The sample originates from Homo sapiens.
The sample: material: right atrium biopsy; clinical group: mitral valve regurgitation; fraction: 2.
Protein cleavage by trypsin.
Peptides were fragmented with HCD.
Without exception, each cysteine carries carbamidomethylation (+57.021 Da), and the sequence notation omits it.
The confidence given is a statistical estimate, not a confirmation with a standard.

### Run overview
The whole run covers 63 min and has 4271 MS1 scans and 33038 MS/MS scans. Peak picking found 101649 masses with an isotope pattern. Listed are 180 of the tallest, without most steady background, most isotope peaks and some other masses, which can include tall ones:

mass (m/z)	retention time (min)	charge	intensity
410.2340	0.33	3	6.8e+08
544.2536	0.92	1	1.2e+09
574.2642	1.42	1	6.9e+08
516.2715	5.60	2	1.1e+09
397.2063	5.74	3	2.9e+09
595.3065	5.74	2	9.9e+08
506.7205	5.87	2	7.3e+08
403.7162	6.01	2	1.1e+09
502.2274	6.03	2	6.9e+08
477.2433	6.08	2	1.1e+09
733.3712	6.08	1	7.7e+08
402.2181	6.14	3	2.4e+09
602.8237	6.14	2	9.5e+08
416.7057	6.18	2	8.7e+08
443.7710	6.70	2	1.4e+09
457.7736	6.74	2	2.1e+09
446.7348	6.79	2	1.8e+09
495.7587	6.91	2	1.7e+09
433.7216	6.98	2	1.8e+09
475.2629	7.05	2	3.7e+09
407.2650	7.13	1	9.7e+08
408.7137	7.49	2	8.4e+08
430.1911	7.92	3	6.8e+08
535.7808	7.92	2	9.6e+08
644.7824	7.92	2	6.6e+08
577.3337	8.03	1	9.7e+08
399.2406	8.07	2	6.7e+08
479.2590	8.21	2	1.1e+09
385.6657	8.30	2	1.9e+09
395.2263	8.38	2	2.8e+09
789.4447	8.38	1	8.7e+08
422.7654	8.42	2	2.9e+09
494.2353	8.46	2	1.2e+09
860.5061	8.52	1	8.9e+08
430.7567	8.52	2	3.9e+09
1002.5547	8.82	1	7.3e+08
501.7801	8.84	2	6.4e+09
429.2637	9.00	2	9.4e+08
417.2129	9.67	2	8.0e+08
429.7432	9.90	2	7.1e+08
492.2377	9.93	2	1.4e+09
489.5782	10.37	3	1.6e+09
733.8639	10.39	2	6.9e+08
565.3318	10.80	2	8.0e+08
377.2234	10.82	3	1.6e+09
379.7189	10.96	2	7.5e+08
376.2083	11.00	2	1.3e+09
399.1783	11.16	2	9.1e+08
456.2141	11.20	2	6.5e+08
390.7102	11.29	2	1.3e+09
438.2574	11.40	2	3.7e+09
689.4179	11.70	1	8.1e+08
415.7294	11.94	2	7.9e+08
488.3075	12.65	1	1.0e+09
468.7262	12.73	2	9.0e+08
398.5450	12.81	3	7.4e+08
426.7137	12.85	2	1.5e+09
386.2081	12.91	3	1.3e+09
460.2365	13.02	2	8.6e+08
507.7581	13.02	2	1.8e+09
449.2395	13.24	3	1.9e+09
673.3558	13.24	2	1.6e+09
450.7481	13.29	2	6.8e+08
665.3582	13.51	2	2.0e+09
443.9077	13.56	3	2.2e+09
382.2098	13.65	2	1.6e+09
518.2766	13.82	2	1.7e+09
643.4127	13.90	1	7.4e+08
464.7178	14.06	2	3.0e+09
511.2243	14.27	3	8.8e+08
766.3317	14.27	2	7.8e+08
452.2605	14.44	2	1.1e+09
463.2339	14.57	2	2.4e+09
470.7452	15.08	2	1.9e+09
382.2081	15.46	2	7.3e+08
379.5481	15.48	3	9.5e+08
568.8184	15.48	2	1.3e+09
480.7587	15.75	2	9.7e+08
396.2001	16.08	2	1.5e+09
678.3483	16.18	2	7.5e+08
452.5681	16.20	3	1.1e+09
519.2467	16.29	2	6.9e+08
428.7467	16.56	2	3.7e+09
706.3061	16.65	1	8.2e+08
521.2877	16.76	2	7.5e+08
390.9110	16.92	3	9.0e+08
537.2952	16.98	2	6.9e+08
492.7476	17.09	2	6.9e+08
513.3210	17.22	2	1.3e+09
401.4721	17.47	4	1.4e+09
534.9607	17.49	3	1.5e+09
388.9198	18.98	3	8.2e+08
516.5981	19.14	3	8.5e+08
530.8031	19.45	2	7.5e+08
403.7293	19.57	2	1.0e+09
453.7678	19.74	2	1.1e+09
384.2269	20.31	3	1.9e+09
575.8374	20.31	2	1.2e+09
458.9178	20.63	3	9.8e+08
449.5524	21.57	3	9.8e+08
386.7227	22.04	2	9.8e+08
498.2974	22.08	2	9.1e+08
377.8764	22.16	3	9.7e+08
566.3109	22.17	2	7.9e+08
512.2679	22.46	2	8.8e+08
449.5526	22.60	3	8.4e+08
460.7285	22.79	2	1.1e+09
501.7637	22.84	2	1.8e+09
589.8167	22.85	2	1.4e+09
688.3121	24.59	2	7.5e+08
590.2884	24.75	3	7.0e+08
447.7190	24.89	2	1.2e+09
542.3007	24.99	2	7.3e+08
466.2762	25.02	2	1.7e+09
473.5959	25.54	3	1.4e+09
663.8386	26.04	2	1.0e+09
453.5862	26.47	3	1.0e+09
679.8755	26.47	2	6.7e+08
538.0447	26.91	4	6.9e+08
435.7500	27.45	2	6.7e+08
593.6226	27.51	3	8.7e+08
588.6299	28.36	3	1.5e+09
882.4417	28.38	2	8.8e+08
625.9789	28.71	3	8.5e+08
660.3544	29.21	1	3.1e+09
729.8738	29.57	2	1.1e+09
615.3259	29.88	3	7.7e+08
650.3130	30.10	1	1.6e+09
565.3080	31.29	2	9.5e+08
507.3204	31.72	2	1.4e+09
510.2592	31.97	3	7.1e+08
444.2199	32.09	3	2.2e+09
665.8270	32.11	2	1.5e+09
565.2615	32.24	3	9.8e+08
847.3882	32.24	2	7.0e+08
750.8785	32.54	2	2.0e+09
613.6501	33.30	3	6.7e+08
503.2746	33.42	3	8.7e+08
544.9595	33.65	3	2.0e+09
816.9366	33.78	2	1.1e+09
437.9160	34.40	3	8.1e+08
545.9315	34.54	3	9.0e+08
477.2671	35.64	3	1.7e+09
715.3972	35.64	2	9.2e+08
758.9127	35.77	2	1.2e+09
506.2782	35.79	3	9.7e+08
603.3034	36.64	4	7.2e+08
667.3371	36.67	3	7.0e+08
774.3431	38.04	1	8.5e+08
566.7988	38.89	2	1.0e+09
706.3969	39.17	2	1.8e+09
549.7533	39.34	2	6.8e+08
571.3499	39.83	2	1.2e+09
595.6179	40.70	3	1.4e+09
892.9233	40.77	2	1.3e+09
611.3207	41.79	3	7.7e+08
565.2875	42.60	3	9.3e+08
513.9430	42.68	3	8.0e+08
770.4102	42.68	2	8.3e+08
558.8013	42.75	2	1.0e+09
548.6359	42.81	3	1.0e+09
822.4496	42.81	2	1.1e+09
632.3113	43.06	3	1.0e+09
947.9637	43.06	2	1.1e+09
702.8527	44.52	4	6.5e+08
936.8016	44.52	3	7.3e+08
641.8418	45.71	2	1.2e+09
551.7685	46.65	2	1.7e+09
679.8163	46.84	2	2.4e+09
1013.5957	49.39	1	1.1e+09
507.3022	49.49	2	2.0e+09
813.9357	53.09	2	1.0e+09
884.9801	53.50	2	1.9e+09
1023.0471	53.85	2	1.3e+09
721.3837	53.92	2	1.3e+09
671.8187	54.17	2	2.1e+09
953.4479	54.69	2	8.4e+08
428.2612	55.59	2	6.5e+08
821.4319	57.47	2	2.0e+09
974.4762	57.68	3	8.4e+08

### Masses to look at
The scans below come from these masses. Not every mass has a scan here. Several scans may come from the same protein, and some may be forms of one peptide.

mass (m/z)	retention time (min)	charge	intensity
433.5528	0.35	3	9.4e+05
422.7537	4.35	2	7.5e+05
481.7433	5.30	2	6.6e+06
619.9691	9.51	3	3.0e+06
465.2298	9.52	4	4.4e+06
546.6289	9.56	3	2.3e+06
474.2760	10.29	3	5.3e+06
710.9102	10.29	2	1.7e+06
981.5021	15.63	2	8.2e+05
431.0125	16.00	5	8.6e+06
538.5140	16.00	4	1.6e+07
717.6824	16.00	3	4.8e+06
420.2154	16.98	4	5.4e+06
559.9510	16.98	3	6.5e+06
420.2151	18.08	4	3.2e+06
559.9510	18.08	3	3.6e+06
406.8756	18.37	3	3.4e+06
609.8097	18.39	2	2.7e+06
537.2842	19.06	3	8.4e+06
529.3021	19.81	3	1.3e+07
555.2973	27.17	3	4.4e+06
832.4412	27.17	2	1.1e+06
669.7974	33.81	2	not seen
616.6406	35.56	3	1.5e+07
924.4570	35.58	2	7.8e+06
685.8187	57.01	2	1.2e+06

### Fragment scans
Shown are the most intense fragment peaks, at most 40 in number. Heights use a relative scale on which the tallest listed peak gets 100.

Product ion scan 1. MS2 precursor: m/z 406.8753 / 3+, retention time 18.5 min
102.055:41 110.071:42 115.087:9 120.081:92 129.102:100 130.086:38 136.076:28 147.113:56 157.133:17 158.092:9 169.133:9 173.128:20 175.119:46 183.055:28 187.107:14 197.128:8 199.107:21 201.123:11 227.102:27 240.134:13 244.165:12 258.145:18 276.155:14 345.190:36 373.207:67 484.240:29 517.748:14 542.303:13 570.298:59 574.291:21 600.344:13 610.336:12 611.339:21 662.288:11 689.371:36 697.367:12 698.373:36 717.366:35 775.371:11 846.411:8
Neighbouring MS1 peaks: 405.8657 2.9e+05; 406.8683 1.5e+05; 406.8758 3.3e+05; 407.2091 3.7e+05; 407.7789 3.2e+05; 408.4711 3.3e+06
Top candidate: ALRDGGFEPEK (confidence 99%)
Protein: Rho guanine nucleotide exchange factor 17 (ARHGEF17, Q96PE2)
Matched peaks:
102.055 41 Imm-E
110.071 42 ?
115.087 9 ?
120.081 92 Imm-F
129.102 100 y1-18
130.086 38 y1-17
136.076 28 ?
147.113 56 y1
157.133 17 a2
158.092 9 ?
169.133 9 ?
173.128 20 ?
175.119 46 ?
183.055 28 ?
187.107 14 y3^2
197.128 8 ?
199.107 21 int. EP-28
201.123 11 ?
227.102 27 int. EP
240.134 13 ?
244.165 12 ?
258.145 18 y2-18
276.155 14 y2
345.190 36 ?
373.207 67 y3
484.240 29 y4-18
517.748 14 y9^2
542.303 13 a6
570.298 59 b6
574.291 21 y10^2
600.344 13 ?
610.336 12 ?
611.339 21 ?
662.288 11 ?
689.371 36 a7
697.367 12 ?
698.373 36 ?
717.366 35 b7
775.371 11 ?
846.411 8 b8

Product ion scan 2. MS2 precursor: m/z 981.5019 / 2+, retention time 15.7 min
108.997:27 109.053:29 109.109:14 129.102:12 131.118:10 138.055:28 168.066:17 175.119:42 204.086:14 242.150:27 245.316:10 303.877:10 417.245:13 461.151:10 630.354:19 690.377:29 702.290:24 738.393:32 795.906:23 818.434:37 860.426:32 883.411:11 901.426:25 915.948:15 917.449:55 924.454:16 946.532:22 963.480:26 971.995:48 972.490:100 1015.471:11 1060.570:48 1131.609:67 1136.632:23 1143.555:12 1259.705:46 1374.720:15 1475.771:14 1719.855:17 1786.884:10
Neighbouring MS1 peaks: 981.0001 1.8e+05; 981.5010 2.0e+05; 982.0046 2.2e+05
Top candidate: LQEDTDKANKQSSVLER with an M+1 precursor (confidence 99%)
Protein: Nucleoprotein TPR (TPR, P12270)
Matched peaks:
108.997 27 ?
109.053 29 ?
109.109 14 ?
129.102 12 ?
131.118 10 ?
138.055 28 ?
168.066 17 ?
175.119 42 y1
204.086 14 ?
242.150 27 b2
245.316 10 ?
303.877 10 ?
417.245 13 y3
461.151 10 int. EDTD
630.354 19 y11^2
690.377 29 y6
702.290 24 b6
738.393 32 y13^2
795.906 23 y14^2
818.434 37 y7
860.426 32 y15^2
883.411 11 b8-18
901.426 25 b8
915.948 15 y16-17^2
917.449 55 ?
924.454 16 y16^2
946.532 22 y8
963.480 26 ?
971.995 48 precursor-18^2
972.490 100 precursor-17^2
1015.471 11 b9
1060.570 48 y9
1131.609 67 y10
1136.632 23 ?
1143.555 12 b10
1259.705 46 y11
1374.720 15 y12
1475.771 14 y13
1719.855 17 y15
1786.884 10 b16

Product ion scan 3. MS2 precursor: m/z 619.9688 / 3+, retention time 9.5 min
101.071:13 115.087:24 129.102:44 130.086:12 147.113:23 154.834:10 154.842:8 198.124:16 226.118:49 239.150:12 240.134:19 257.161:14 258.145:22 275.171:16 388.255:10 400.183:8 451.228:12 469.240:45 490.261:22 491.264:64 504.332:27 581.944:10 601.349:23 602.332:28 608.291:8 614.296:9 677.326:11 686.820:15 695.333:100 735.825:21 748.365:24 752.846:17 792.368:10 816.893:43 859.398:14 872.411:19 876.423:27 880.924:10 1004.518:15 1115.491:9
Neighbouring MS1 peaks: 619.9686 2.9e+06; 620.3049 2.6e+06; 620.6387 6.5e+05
Top candidate: PQKDPCQKQACEIQK (confidence 99%)
Protein: Cx9C motif-containing protein 4 (CMC4, P56277)
Matched peaks:
101.071 13 Imm-Q
115.087 24 ?
129.102 44 y1-18
130.086 12 y1-17
147.113 23 y1
154.834 10 ?
154.842 8 ?
198.124 16 a2
226.118 49 b2
239.150 12 ?
240.134 19 ?
257.161 14 y2-18
258.145 22 y2-17
275.171 16 y2
388.255 10 y3
400.183 8 ?
451.228 12 b4-18
469.240 45 b4
490.261 22 ?
491.264 64 ?
504.332 27 ?
581.944 10 ?
601.349 23 ?
602.332 28 ?
608.291 8 ?
614.296 9 precursor-17^3
677.326 11 y5
686.820 15 y11-17^2
695.333 100 y11^2
735.825 21 b12^2
748.365 24 y6
752.846 17 y12^2
792.368 10 b13^2
816.893 43 y13^2
859.398 14 y7-17
872.411 19 y14-17^2
876.423 27 y7
880.924 10 y14^2
1004.518 15 y8
1115.491 9 ?

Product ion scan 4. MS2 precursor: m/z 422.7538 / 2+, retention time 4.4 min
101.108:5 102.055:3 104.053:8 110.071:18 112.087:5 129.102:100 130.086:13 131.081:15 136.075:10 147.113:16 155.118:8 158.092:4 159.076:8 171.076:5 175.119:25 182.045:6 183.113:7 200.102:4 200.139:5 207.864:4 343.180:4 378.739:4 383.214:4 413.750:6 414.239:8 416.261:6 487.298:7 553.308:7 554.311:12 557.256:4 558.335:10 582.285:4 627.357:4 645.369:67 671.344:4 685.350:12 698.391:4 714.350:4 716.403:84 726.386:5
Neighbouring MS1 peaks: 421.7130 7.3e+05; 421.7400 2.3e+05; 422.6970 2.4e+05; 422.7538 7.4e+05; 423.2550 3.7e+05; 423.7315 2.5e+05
Top candidate: KASAAQLR (confidence 99%)
Protein: NEDD8-conjugating enzyme Ubc12 (UBE2M, P61081)
Matched peaks:
101.108 5 a1
102.055 3 ?
104.053 8 ?
110.071 18 ?
112.087 5 Imm-R-17
129.102 100 ?
130.086 13 ?
131.081 15 int. AS-28
136.075 10 ?
147.113 16 ?
155.118 8 ?
158.092 4 y1-17
159.076 8 int. AS
171.076 5 ?
175.119 25 y1
182.045 6 ?
183.113 7 b2-17
200.102 4 int. AQ
200.139 5 b2
207.864 4 ?
343.180 4 ?
378.739 4 ?
383.214 4 ?
413.750 6 precursor-18^2
414.239 8 precursor-17^2
416.261 6 y3
487.298 7 y4
553.308 7 ?
554.311 12 ?
557.256 4 ?
558.335 10 y5
582.285 4 ?
627.357 4 y6-18
645.369 67 y6
671.344 4 ?
685.350 12 ?
698.391 4 y7-18
714.350 4 ?
716.403 84 y7
726.386 5 ?

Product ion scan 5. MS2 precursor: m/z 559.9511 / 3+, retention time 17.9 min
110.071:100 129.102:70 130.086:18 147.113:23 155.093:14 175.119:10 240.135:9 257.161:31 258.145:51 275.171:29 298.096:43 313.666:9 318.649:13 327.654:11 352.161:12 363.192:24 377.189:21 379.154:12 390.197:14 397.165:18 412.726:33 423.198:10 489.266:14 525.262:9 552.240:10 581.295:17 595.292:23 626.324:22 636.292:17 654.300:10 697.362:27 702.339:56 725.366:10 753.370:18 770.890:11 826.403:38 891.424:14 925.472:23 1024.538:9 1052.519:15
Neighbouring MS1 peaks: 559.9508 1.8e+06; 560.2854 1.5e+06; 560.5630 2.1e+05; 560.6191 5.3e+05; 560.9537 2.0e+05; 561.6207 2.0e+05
Top candidate: HCVKEVVEAHVDQK (confidence 99%)
Protein: Glutamine amidotransferase-like class 1 domain-containing protein 3, mitochondrial (GATD3, P0DPI2)
Matched peaks:
110.071 100 Imm-H
129.102 70 y1-18
130.086 18 y1-17
147.113 23 y1
155.093 14 ?
175.119 10 ?
240.135 9 ?
257.161 31 y2-18
258.145 51 y2-17
275.171 29 y2
298.096 43 b2
313.666 9 y5^2
318.649 13 b5-18^2
327.654 11 b5^2
352.161 12 int. HVD
363.192 24 ?
377.189 21 b6^2
379.154 12 b3-18
390.197 14 y3
397.165 18 b3
412.726 33 ?
423.198 10 int. AHVD
489.266 14 y4
525.262 9 b4
552.240 10 ?
581.295 17 ?
595.292 23 b10^2
626.324 22 y5
636.292 17 b5-18
654.300 10 b5
697.362 27 y6
702.339 56 b12^2
725.366 10 ?
753.370 18 b6
770.890 11 y13^2
826.403 38 y7
891.424 14 ?
925.472 23 y8
1024.538 9 y9
1052.519 15 b9

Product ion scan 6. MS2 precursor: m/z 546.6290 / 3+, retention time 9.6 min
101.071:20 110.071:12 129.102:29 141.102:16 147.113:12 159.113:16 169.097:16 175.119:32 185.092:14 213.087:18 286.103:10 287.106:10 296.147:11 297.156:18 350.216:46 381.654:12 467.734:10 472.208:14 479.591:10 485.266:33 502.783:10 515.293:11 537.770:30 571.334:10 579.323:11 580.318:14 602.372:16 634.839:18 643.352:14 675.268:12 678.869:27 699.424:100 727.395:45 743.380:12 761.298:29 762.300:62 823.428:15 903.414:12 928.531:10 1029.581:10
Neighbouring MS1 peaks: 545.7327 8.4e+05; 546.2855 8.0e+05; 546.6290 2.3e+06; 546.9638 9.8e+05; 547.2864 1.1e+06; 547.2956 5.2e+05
Top candidate: [+42.0106]-AAPAQQTTQPGGGKRK (confidence 99%)
Protein: THUMP domain-containing protein 1 (THUMPD1, Q9NXG2)
Matched peaks:
101.071 20 Imm-Q
110.071 12 ?
129.102 29 y1-18
141.102 16 int. AP-28
147.113 12 y1
159.113 16 ?
169.097 16 int. AP
175.119 32 ?
185.092 14 b2
213.087 18 ?
286.103 10 ?
287.106 10 ?
296.147 11 ?
297.156 18 int. PAQ
350.216 46 y7^2
381.654 12 ?
467.734 10 ?
472.208 14 ?
479.591 10 ?
485.266 33 y14^3
502.783 10 ?
515.293 11 y10^2
537.770 30 ?
571.334 10 ?
579.323 11 y11^2
580.318 14 ?
602.372 16 y6
634.839 18 y12-17^2
643.352 14 y12^2
675.268 12 ?
678.869 27 y13^2
699.424 100 y7
727.395 45 y14^2
743.380 12 ?
761.298 29 ?
762.300 62 ?
823.428 15 ?
903.414 12 ?
928.531 10 y9
1029.581 10 y10

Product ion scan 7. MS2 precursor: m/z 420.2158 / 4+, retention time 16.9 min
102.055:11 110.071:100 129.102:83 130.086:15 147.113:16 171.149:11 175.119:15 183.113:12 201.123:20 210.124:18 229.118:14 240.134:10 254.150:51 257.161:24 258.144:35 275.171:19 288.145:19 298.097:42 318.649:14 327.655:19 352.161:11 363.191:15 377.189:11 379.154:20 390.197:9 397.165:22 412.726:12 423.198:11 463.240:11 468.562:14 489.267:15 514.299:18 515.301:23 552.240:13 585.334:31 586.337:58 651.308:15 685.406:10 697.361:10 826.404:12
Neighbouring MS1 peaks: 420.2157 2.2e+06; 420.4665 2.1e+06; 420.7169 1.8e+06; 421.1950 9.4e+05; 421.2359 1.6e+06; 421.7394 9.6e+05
Same neutral mass as scan 5, at another charge. Recurring here: scan 5's b5^2, b6^2, y1, y2, y3, y4, y6 and y7.
Top candidate: HCVKEVVEAHVDQK (confidence 99%)
Protein: Glutamine amidotransferase-like class 1 domain-containing protein 3, mitochondrial (GATD3, P0DPI2)
Matched peaks:
102.055 11 Imm-E
110.071 100 Imm-H
129.102 83 y1-18
130.086 15 y1-17
147.113 16 y1
171.149 11 ?
175.119 15 ?
183.113 12 ?
201.123 20 int. EV-28
210.124 18 ?
229.118 14 int. EV
240.134 10 ?
254.150 51 ?
257.161 24 y2-18
258.144 35 y2-17
275.171 19 y2
288.145 19 ?
298.097 42 b2
318.649 14 b5-18^2
327.655 19 b5^2
352.161 11 int. HVD
363.191 15 ?
377.189 11 b6^2
379.154 20 b3-18
390.197 9 y3
397.165 22 b3
412.726 12 ?
423.198 11 int. AHVD
463.240 11 y8^2
468.562 14 b12^3
489.267 15 y4
514.299 18 ?
515.301 23 ?
552.240 13 ?
585.334 31 ?
586.337 58 ?
651.308 15 ?
685.406 10 ?
697.361 10 y6
826.404 12 y7

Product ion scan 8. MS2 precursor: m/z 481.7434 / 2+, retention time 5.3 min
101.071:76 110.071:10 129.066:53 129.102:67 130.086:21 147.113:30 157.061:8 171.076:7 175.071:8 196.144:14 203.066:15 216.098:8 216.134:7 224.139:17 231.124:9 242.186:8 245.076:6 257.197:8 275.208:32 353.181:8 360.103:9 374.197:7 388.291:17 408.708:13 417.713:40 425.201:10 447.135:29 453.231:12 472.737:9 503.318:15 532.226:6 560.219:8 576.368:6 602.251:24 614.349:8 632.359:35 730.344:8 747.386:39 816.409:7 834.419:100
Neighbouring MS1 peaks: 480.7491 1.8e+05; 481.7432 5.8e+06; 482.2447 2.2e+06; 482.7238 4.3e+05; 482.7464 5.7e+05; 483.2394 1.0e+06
Top candidate: GASDEDLKK (confidence 50%); or GASDEDIKK (confidence 50%)
I/L variants: identical fragment masses.
Protein: DnaJ homolog subfamily B member 12 (DNAJB12, Q9NXW2) (or a close relative)
Matched peaks (best match):
101.071 76 a2
110.071 10 ?
129.066 53 b2
129.102 67 y1-18
130.086 21 y1-17
147.113 30 y1
157.061 8 ?
171.076 7 ?
175.071 8 int. SD-28
196.144 14 ?
203.066 15 int. SD
216.098 8 b3
216.134 7 ?
224.139 17 ?
231.124 9 ?
242.186 8 int. LK
245.076 6 int. DE
257.197 8 y2-18
275.208 32 y2
353.181 8 ?
360.103 9 int. DED
374.197 7 y6^2
388.291 17 y3
408.708 13 y7-18^2
417.713 40 y7^2
425.201 10 ?
447.135 29 int. SDED
453.231 12 y8^2
472.737 9 precursor-18^2
503.318 15 y4
532.226 6 ?
560.219 8 ?
576.368 6 ?
602.251 24 ?
614.349 8 y5-18
632.359 35 y5
730.344 8 ?
747.386 39 y6
816.409 7 y7-18
834.419 100 y7

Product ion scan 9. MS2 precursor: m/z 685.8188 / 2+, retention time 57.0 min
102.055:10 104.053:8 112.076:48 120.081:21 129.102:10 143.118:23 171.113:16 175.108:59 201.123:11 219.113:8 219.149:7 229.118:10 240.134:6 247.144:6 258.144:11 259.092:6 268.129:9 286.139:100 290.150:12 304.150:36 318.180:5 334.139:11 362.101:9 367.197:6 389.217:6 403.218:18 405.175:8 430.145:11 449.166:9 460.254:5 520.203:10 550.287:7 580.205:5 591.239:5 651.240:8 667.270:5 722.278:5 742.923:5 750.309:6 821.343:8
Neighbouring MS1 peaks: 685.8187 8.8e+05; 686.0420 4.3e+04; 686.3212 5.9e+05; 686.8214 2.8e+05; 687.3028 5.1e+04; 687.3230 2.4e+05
Top candidate: no peptide assigned

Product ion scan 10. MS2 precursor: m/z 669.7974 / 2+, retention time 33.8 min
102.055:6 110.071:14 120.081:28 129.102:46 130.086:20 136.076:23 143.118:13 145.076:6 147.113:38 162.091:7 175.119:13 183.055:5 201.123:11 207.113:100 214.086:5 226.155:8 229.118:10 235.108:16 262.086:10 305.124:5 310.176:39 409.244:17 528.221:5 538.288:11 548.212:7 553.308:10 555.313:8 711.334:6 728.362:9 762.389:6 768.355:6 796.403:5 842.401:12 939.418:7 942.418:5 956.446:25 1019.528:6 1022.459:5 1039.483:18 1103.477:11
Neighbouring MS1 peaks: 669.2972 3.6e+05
Top candidate: none found

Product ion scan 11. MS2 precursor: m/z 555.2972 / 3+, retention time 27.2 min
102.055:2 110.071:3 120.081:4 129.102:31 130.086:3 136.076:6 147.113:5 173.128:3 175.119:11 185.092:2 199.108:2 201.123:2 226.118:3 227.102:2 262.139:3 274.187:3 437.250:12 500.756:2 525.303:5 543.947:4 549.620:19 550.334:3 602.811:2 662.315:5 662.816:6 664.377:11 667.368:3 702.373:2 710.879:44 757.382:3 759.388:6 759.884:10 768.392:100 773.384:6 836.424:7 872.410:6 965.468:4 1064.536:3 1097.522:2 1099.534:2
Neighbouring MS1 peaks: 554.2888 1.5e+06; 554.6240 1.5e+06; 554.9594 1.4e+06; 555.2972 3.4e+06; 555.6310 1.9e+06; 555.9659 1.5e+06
Top candidate: KN[+0.9840]SLRVEGDNIYVR (confidence 99%)
Protein: Band 4.1-like protein 2 (EPB41L2, O43491)
Matched peaks:
102.055 2 Imm-E
110.071 3 ?
120.081 4 ?
129.102 31 ?
130.086 3 ?
136.076 6 Imm-Y
147.113 5 ?
173.128 3 int. SL-28
175.119 11 y1
185.092 2 ?
199.108 2 ?
201.123 2 int. SL
226.118 3 b2-18
227.102 2 b2-17
262.139 3 ?
274.187 3 y2
437.250 12 y3
500.756 2 b9^2
525.303 5 ?
543.947 4 ?
549.620 19 precursor-17^3
550.334 3 y4
602.811 2 ?
662.315 5 ?
662.816 6 ?
664.377 11 y5
667.368 3 y11^2
702.373 2 y12-17^2
710.879 44 y12^2
757.382 3 ?
759.388 6 y13-18^2
759.884 10 y13-17^2
768.392 100 y13^2
773.384 6 ?
836.424 7 y7
872.410 6 ?
965.468 4 y8
1064.536 3 y9
1097.522 2 b10-17
1099.534 2 ?

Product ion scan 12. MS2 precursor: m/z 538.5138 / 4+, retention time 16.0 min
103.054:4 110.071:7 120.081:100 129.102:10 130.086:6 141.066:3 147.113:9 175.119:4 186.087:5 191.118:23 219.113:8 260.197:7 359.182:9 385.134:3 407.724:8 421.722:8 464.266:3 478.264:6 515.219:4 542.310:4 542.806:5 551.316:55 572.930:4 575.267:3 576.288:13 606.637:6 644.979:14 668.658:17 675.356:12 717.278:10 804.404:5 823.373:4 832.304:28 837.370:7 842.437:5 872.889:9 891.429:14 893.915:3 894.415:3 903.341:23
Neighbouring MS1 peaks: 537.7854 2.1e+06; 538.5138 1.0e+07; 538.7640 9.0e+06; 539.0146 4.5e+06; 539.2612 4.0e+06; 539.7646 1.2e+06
Top candidate: FADSDQDRDPHRLNSHLK (confidence 90%)
Protein: Caveolin-2 (CAV2, P51636)
Matched peaks:
103.054 4 ?
110.071 7 Imm-H
120.081 100 Imm-F
129.102 10 y1-18
130.086 6 y1-17
141.066 3 ?
147.113 9 y1
175.119 4 ?
186.087 5 ?
191.118 23 a2
219.113 8 b2
260.197 7 y2
359.182 9 ?
385.134 3 ?
407.724 8 ?
421.722 8 ?
464.266 3 ?
478.264 6 ?
515.219 4 int. DQDR
542.310 4 y9-18^2
542.806 5 y9-17^2
551.316 55 y9^2
572.930 4 ?
575.267 3 ?
576.288 13 ?
606.637 6 y15^3
644.979 14 y16^3
668.658 17 y17^3
675.356 12 ?
717.278 10 ?
804.404 5 ?
823.373 4 ?
832.304 28 ?
837.370 7 ?
842.437 5 ?
872.889 9 ?
891.429 14 ?
893.915 3 ?
894.415 3 ?
903.341 23 ?

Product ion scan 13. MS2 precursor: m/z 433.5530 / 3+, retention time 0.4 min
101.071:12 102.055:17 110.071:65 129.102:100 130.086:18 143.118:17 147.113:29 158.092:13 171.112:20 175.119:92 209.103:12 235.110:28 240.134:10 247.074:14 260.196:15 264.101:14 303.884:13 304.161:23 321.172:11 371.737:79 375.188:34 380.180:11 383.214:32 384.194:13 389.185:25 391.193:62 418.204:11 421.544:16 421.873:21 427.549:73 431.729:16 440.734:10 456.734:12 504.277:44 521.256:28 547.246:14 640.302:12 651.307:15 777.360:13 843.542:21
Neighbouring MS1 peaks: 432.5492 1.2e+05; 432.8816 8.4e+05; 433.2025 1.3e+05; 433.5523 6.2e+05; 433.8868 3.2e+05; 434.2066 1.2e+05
Top candidate: EKERDHISER (confidence 99%)
Protein: Splicing regulatory glutamine/lysine-rich protein 1 (SREK1, Q8WXA9)
Matched peaks:
101.071 12 ?
102.055 17 a1
110.071 65 Imm-H
129.102 100 ?
130.086 18 ?
143.118 17 ?
147.113 29 ?
158.092 13 y1-17
171.112 20 ?
175.119 92 y1
209.103 12 ?
235.110 28 ?
240.134 10 b2-18
247.074 14 ?
260.196 15 ?
264.101 14 ?
303.884 13 ?
304.161 23 y2
321.172 11 y5^2
371.737 79 ?
375.188 34 ?
380.180 11 ?
383.214 32 ?
384.194 13 ?
389.185 25 b6-18^2
391.193 62 y3
418.204 11 ?
421.544 16 ?
421.873 21 ?
427.549 73 precursor-18^3
431.729 16 ?
440.734 10 ?
456.734 12 y7^2
504.277 44 y4
521.256 28 y8^2
547.246 14 ?
640.302 12 b5-18
651.307 15 ?
777.360 13 b6-18
843.542 21 ?

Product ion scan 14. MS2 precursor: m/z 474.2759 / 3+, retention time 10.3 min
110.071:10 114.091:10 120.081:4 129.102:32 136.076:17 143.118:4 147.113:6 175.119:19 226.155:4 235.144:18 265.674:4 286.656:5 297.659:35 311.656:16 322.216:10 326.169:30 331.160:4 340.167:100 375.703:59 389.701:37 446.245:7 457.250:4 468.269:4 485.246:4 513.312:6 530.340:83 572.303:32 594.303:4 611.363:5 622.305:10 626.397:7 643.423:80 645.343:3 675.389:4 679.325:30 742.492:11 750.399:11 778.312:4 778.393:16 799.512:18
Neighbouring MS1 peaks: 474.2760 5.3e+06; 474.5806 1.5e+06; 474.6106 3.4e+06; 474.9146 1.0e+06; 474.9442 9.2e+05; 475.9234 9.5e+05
Top candidate: AQREHGVLGGKLR (confidence 99%)
Protein: Putative hydrolase DDAH2 (DDAH2, O95865)
Matched peaks:
110.071 10 Imm-H
114.091 10 ?
120.081 4 ?
129.102 32 ?
136.076 17 ?
143.118 4 ?
147.113 6 ?
175.119 19 y1
226.155 4 ?
235.144 18 ?
265.674 4 y5^2
286.656 5 ?
297.659 35 ?
311.656 16 b5^2
322.216 10 y6^2
326.169 30 ?
331.160 4 b6-18^2
340.167 100 b6^2
375.703 59 ?
389.701 37 b7^2
446.245 7 b8^2
457.250 4 a4
468.269 4 precursor-18^3
485.246 4 b4
513.312 6 y5-17
530.340 83 y5
572.303 32 ?
594.303 4 ?
611.363 5 y11^2
622.305 10 b5
626.397 7 y6-17
643.423 80 y6
645.343 3 ?
675.389 4 y12^2
679.325 30 b6
742.492 11 y7
750.399 11 a7
778.312 4 ?
778.393 16 b7
799.512 18 y8

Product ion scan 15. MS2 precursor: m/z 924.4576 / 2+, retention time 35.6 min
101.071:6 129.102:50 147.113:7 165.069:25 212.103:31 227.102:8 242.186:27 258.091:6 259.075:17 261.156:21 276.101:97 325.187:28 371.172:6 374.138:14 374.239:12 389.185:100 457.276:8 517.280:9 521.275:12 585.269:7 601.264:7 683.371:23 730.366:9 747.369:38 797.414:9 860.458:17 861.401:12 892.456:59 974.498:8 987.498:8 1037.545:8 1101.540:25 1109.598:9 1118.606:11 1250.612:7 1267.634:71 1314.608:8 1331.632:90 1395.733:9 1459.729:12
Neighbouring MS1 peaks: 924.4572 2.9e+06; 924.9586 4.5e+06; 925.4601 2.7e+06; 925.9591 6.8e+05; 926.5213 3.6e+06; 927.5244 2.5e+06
Top candidate: M[+15.9949]QLKPMEINPEM[+15.9949]LNK (confidence 99%)
Protein: Ubiquitin carboxyl-terminal hydrolase isozyme L1 (UCHL1, P09936)
Matched peaks:
101.071 6 Imm-Q
129.102 50 y1-18
147.113 7 y1
165.069 25 ?
212.103 31 b2-64
227.102 8 int. PE
242.186 27 int. LK
258.091 6 b2-18
259.075 17 b2-17
261.156 21 y2
276.101 97 b2
325.187 28 b3-64
371.172 6 b3-18
374.138 14 int. PEM[+15.9949]
374.239 12 y3
389.185 100 b3
457.276 8 y4-64
517.280 9 b4
521.275 12 y4
585.269 7 int. PMEIN
601.264 7 int. PEM[+15.9949]LN
683.371 23 y6-64
730.366 9 y12^2
747.369 38 y6
797.414 9 y7-64
860.458 17 ?
861.401 12 ?
892.456 59 precursor-64^2
974.498 8 y8
987.498 8 b8
1037.545 8 b9-64
1101.540 25 b9
1109.598 9 ?
1118.606 11 ?
1250.612 7 ?
1267.634 71 y11-64
1314.608 8 y11-17
1331.632 90 y11
1395.733 9 y12-64
1459.729 12 y12

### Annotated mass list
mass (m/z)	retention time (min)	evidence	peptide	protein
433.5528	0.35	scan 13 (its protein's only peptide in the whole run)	EKERDHISER	SREK1 (rests on one peptide)
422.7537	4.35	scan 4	KASAAQLR	UBE2M
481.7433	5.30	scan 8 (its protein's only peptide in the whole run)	GASDEDLKK (I or L uncertain)	DNAJB12 (or a close relative) (rests on one peptide)
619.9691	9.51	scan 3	PQKDPCQKQACEIQK	CMC4
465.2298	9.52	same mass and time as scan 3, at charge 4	PQKDPCQKQACEIQK	CMC4
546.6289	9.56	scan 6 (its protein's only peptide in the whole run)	[+42.0106]-AAPAQQTTQPGGGKRK	THUMPD1 (rests on one peptide)
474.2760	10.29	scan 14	AQREHGVLGGKLR	DDAH2
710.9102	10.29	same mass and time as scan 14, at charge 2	AQREHGVLGGKLR	DDAH2
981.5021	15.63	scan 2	LQEDTDKANKQSSVLER with an M+1 precursor	TPR
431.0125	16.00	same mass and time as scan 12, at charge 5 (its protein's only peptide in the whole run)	FADSDQDRDPHRLNSHLK	CAV2 (rests on one peptide)
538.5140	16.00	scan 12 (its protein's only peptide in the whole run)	FADSDQDRDPHRLNSHLK	CAV2 (rests on one peptide)
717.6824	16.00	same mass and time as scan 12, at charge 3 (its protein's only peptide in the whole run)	FADSDQDRDPHRLNSHLK	CAV2 (rests on one peptide)
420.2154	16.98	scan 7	HCVKEVVEAHVDQK	GATD3
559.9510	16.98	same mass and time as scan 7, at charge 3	HCVKEVVEAHVDQK	GATD3
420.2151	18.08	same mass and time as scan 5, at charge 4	HCVKEVVEAHVDQK	GATD3
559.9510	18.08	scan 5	HCVKEVVEAHVDQK	GATD3
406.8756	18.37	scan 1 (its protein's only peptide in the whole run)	ALRDGGFEPEK	ARHGEF17 (rests on one peptide)
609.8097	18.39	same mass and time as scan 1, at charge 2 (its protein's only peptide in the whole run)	ALRDGGFEPEK	ARHGEF17 (rests on one peptide)
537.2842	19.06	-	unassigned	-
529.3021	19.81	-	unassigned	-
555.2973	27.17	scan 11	KN[+0.9840]SLRVEGDNIYVR	EPB41L2
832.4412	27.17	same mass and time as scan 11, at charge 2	KN[+0.9840]SLRVEGDNIYVR	EPB41L2
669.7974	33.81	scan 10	unassigned	-
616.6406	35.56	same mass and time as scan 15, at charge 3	M[+15.9949]QLKPMEINPEM[+15.9949]LNK	UCHL1
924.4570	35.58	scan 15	M[+15.9949]QLKPMEINPEM[+15.9949]LNK	UCHL1
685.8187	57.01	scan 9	unassigned	-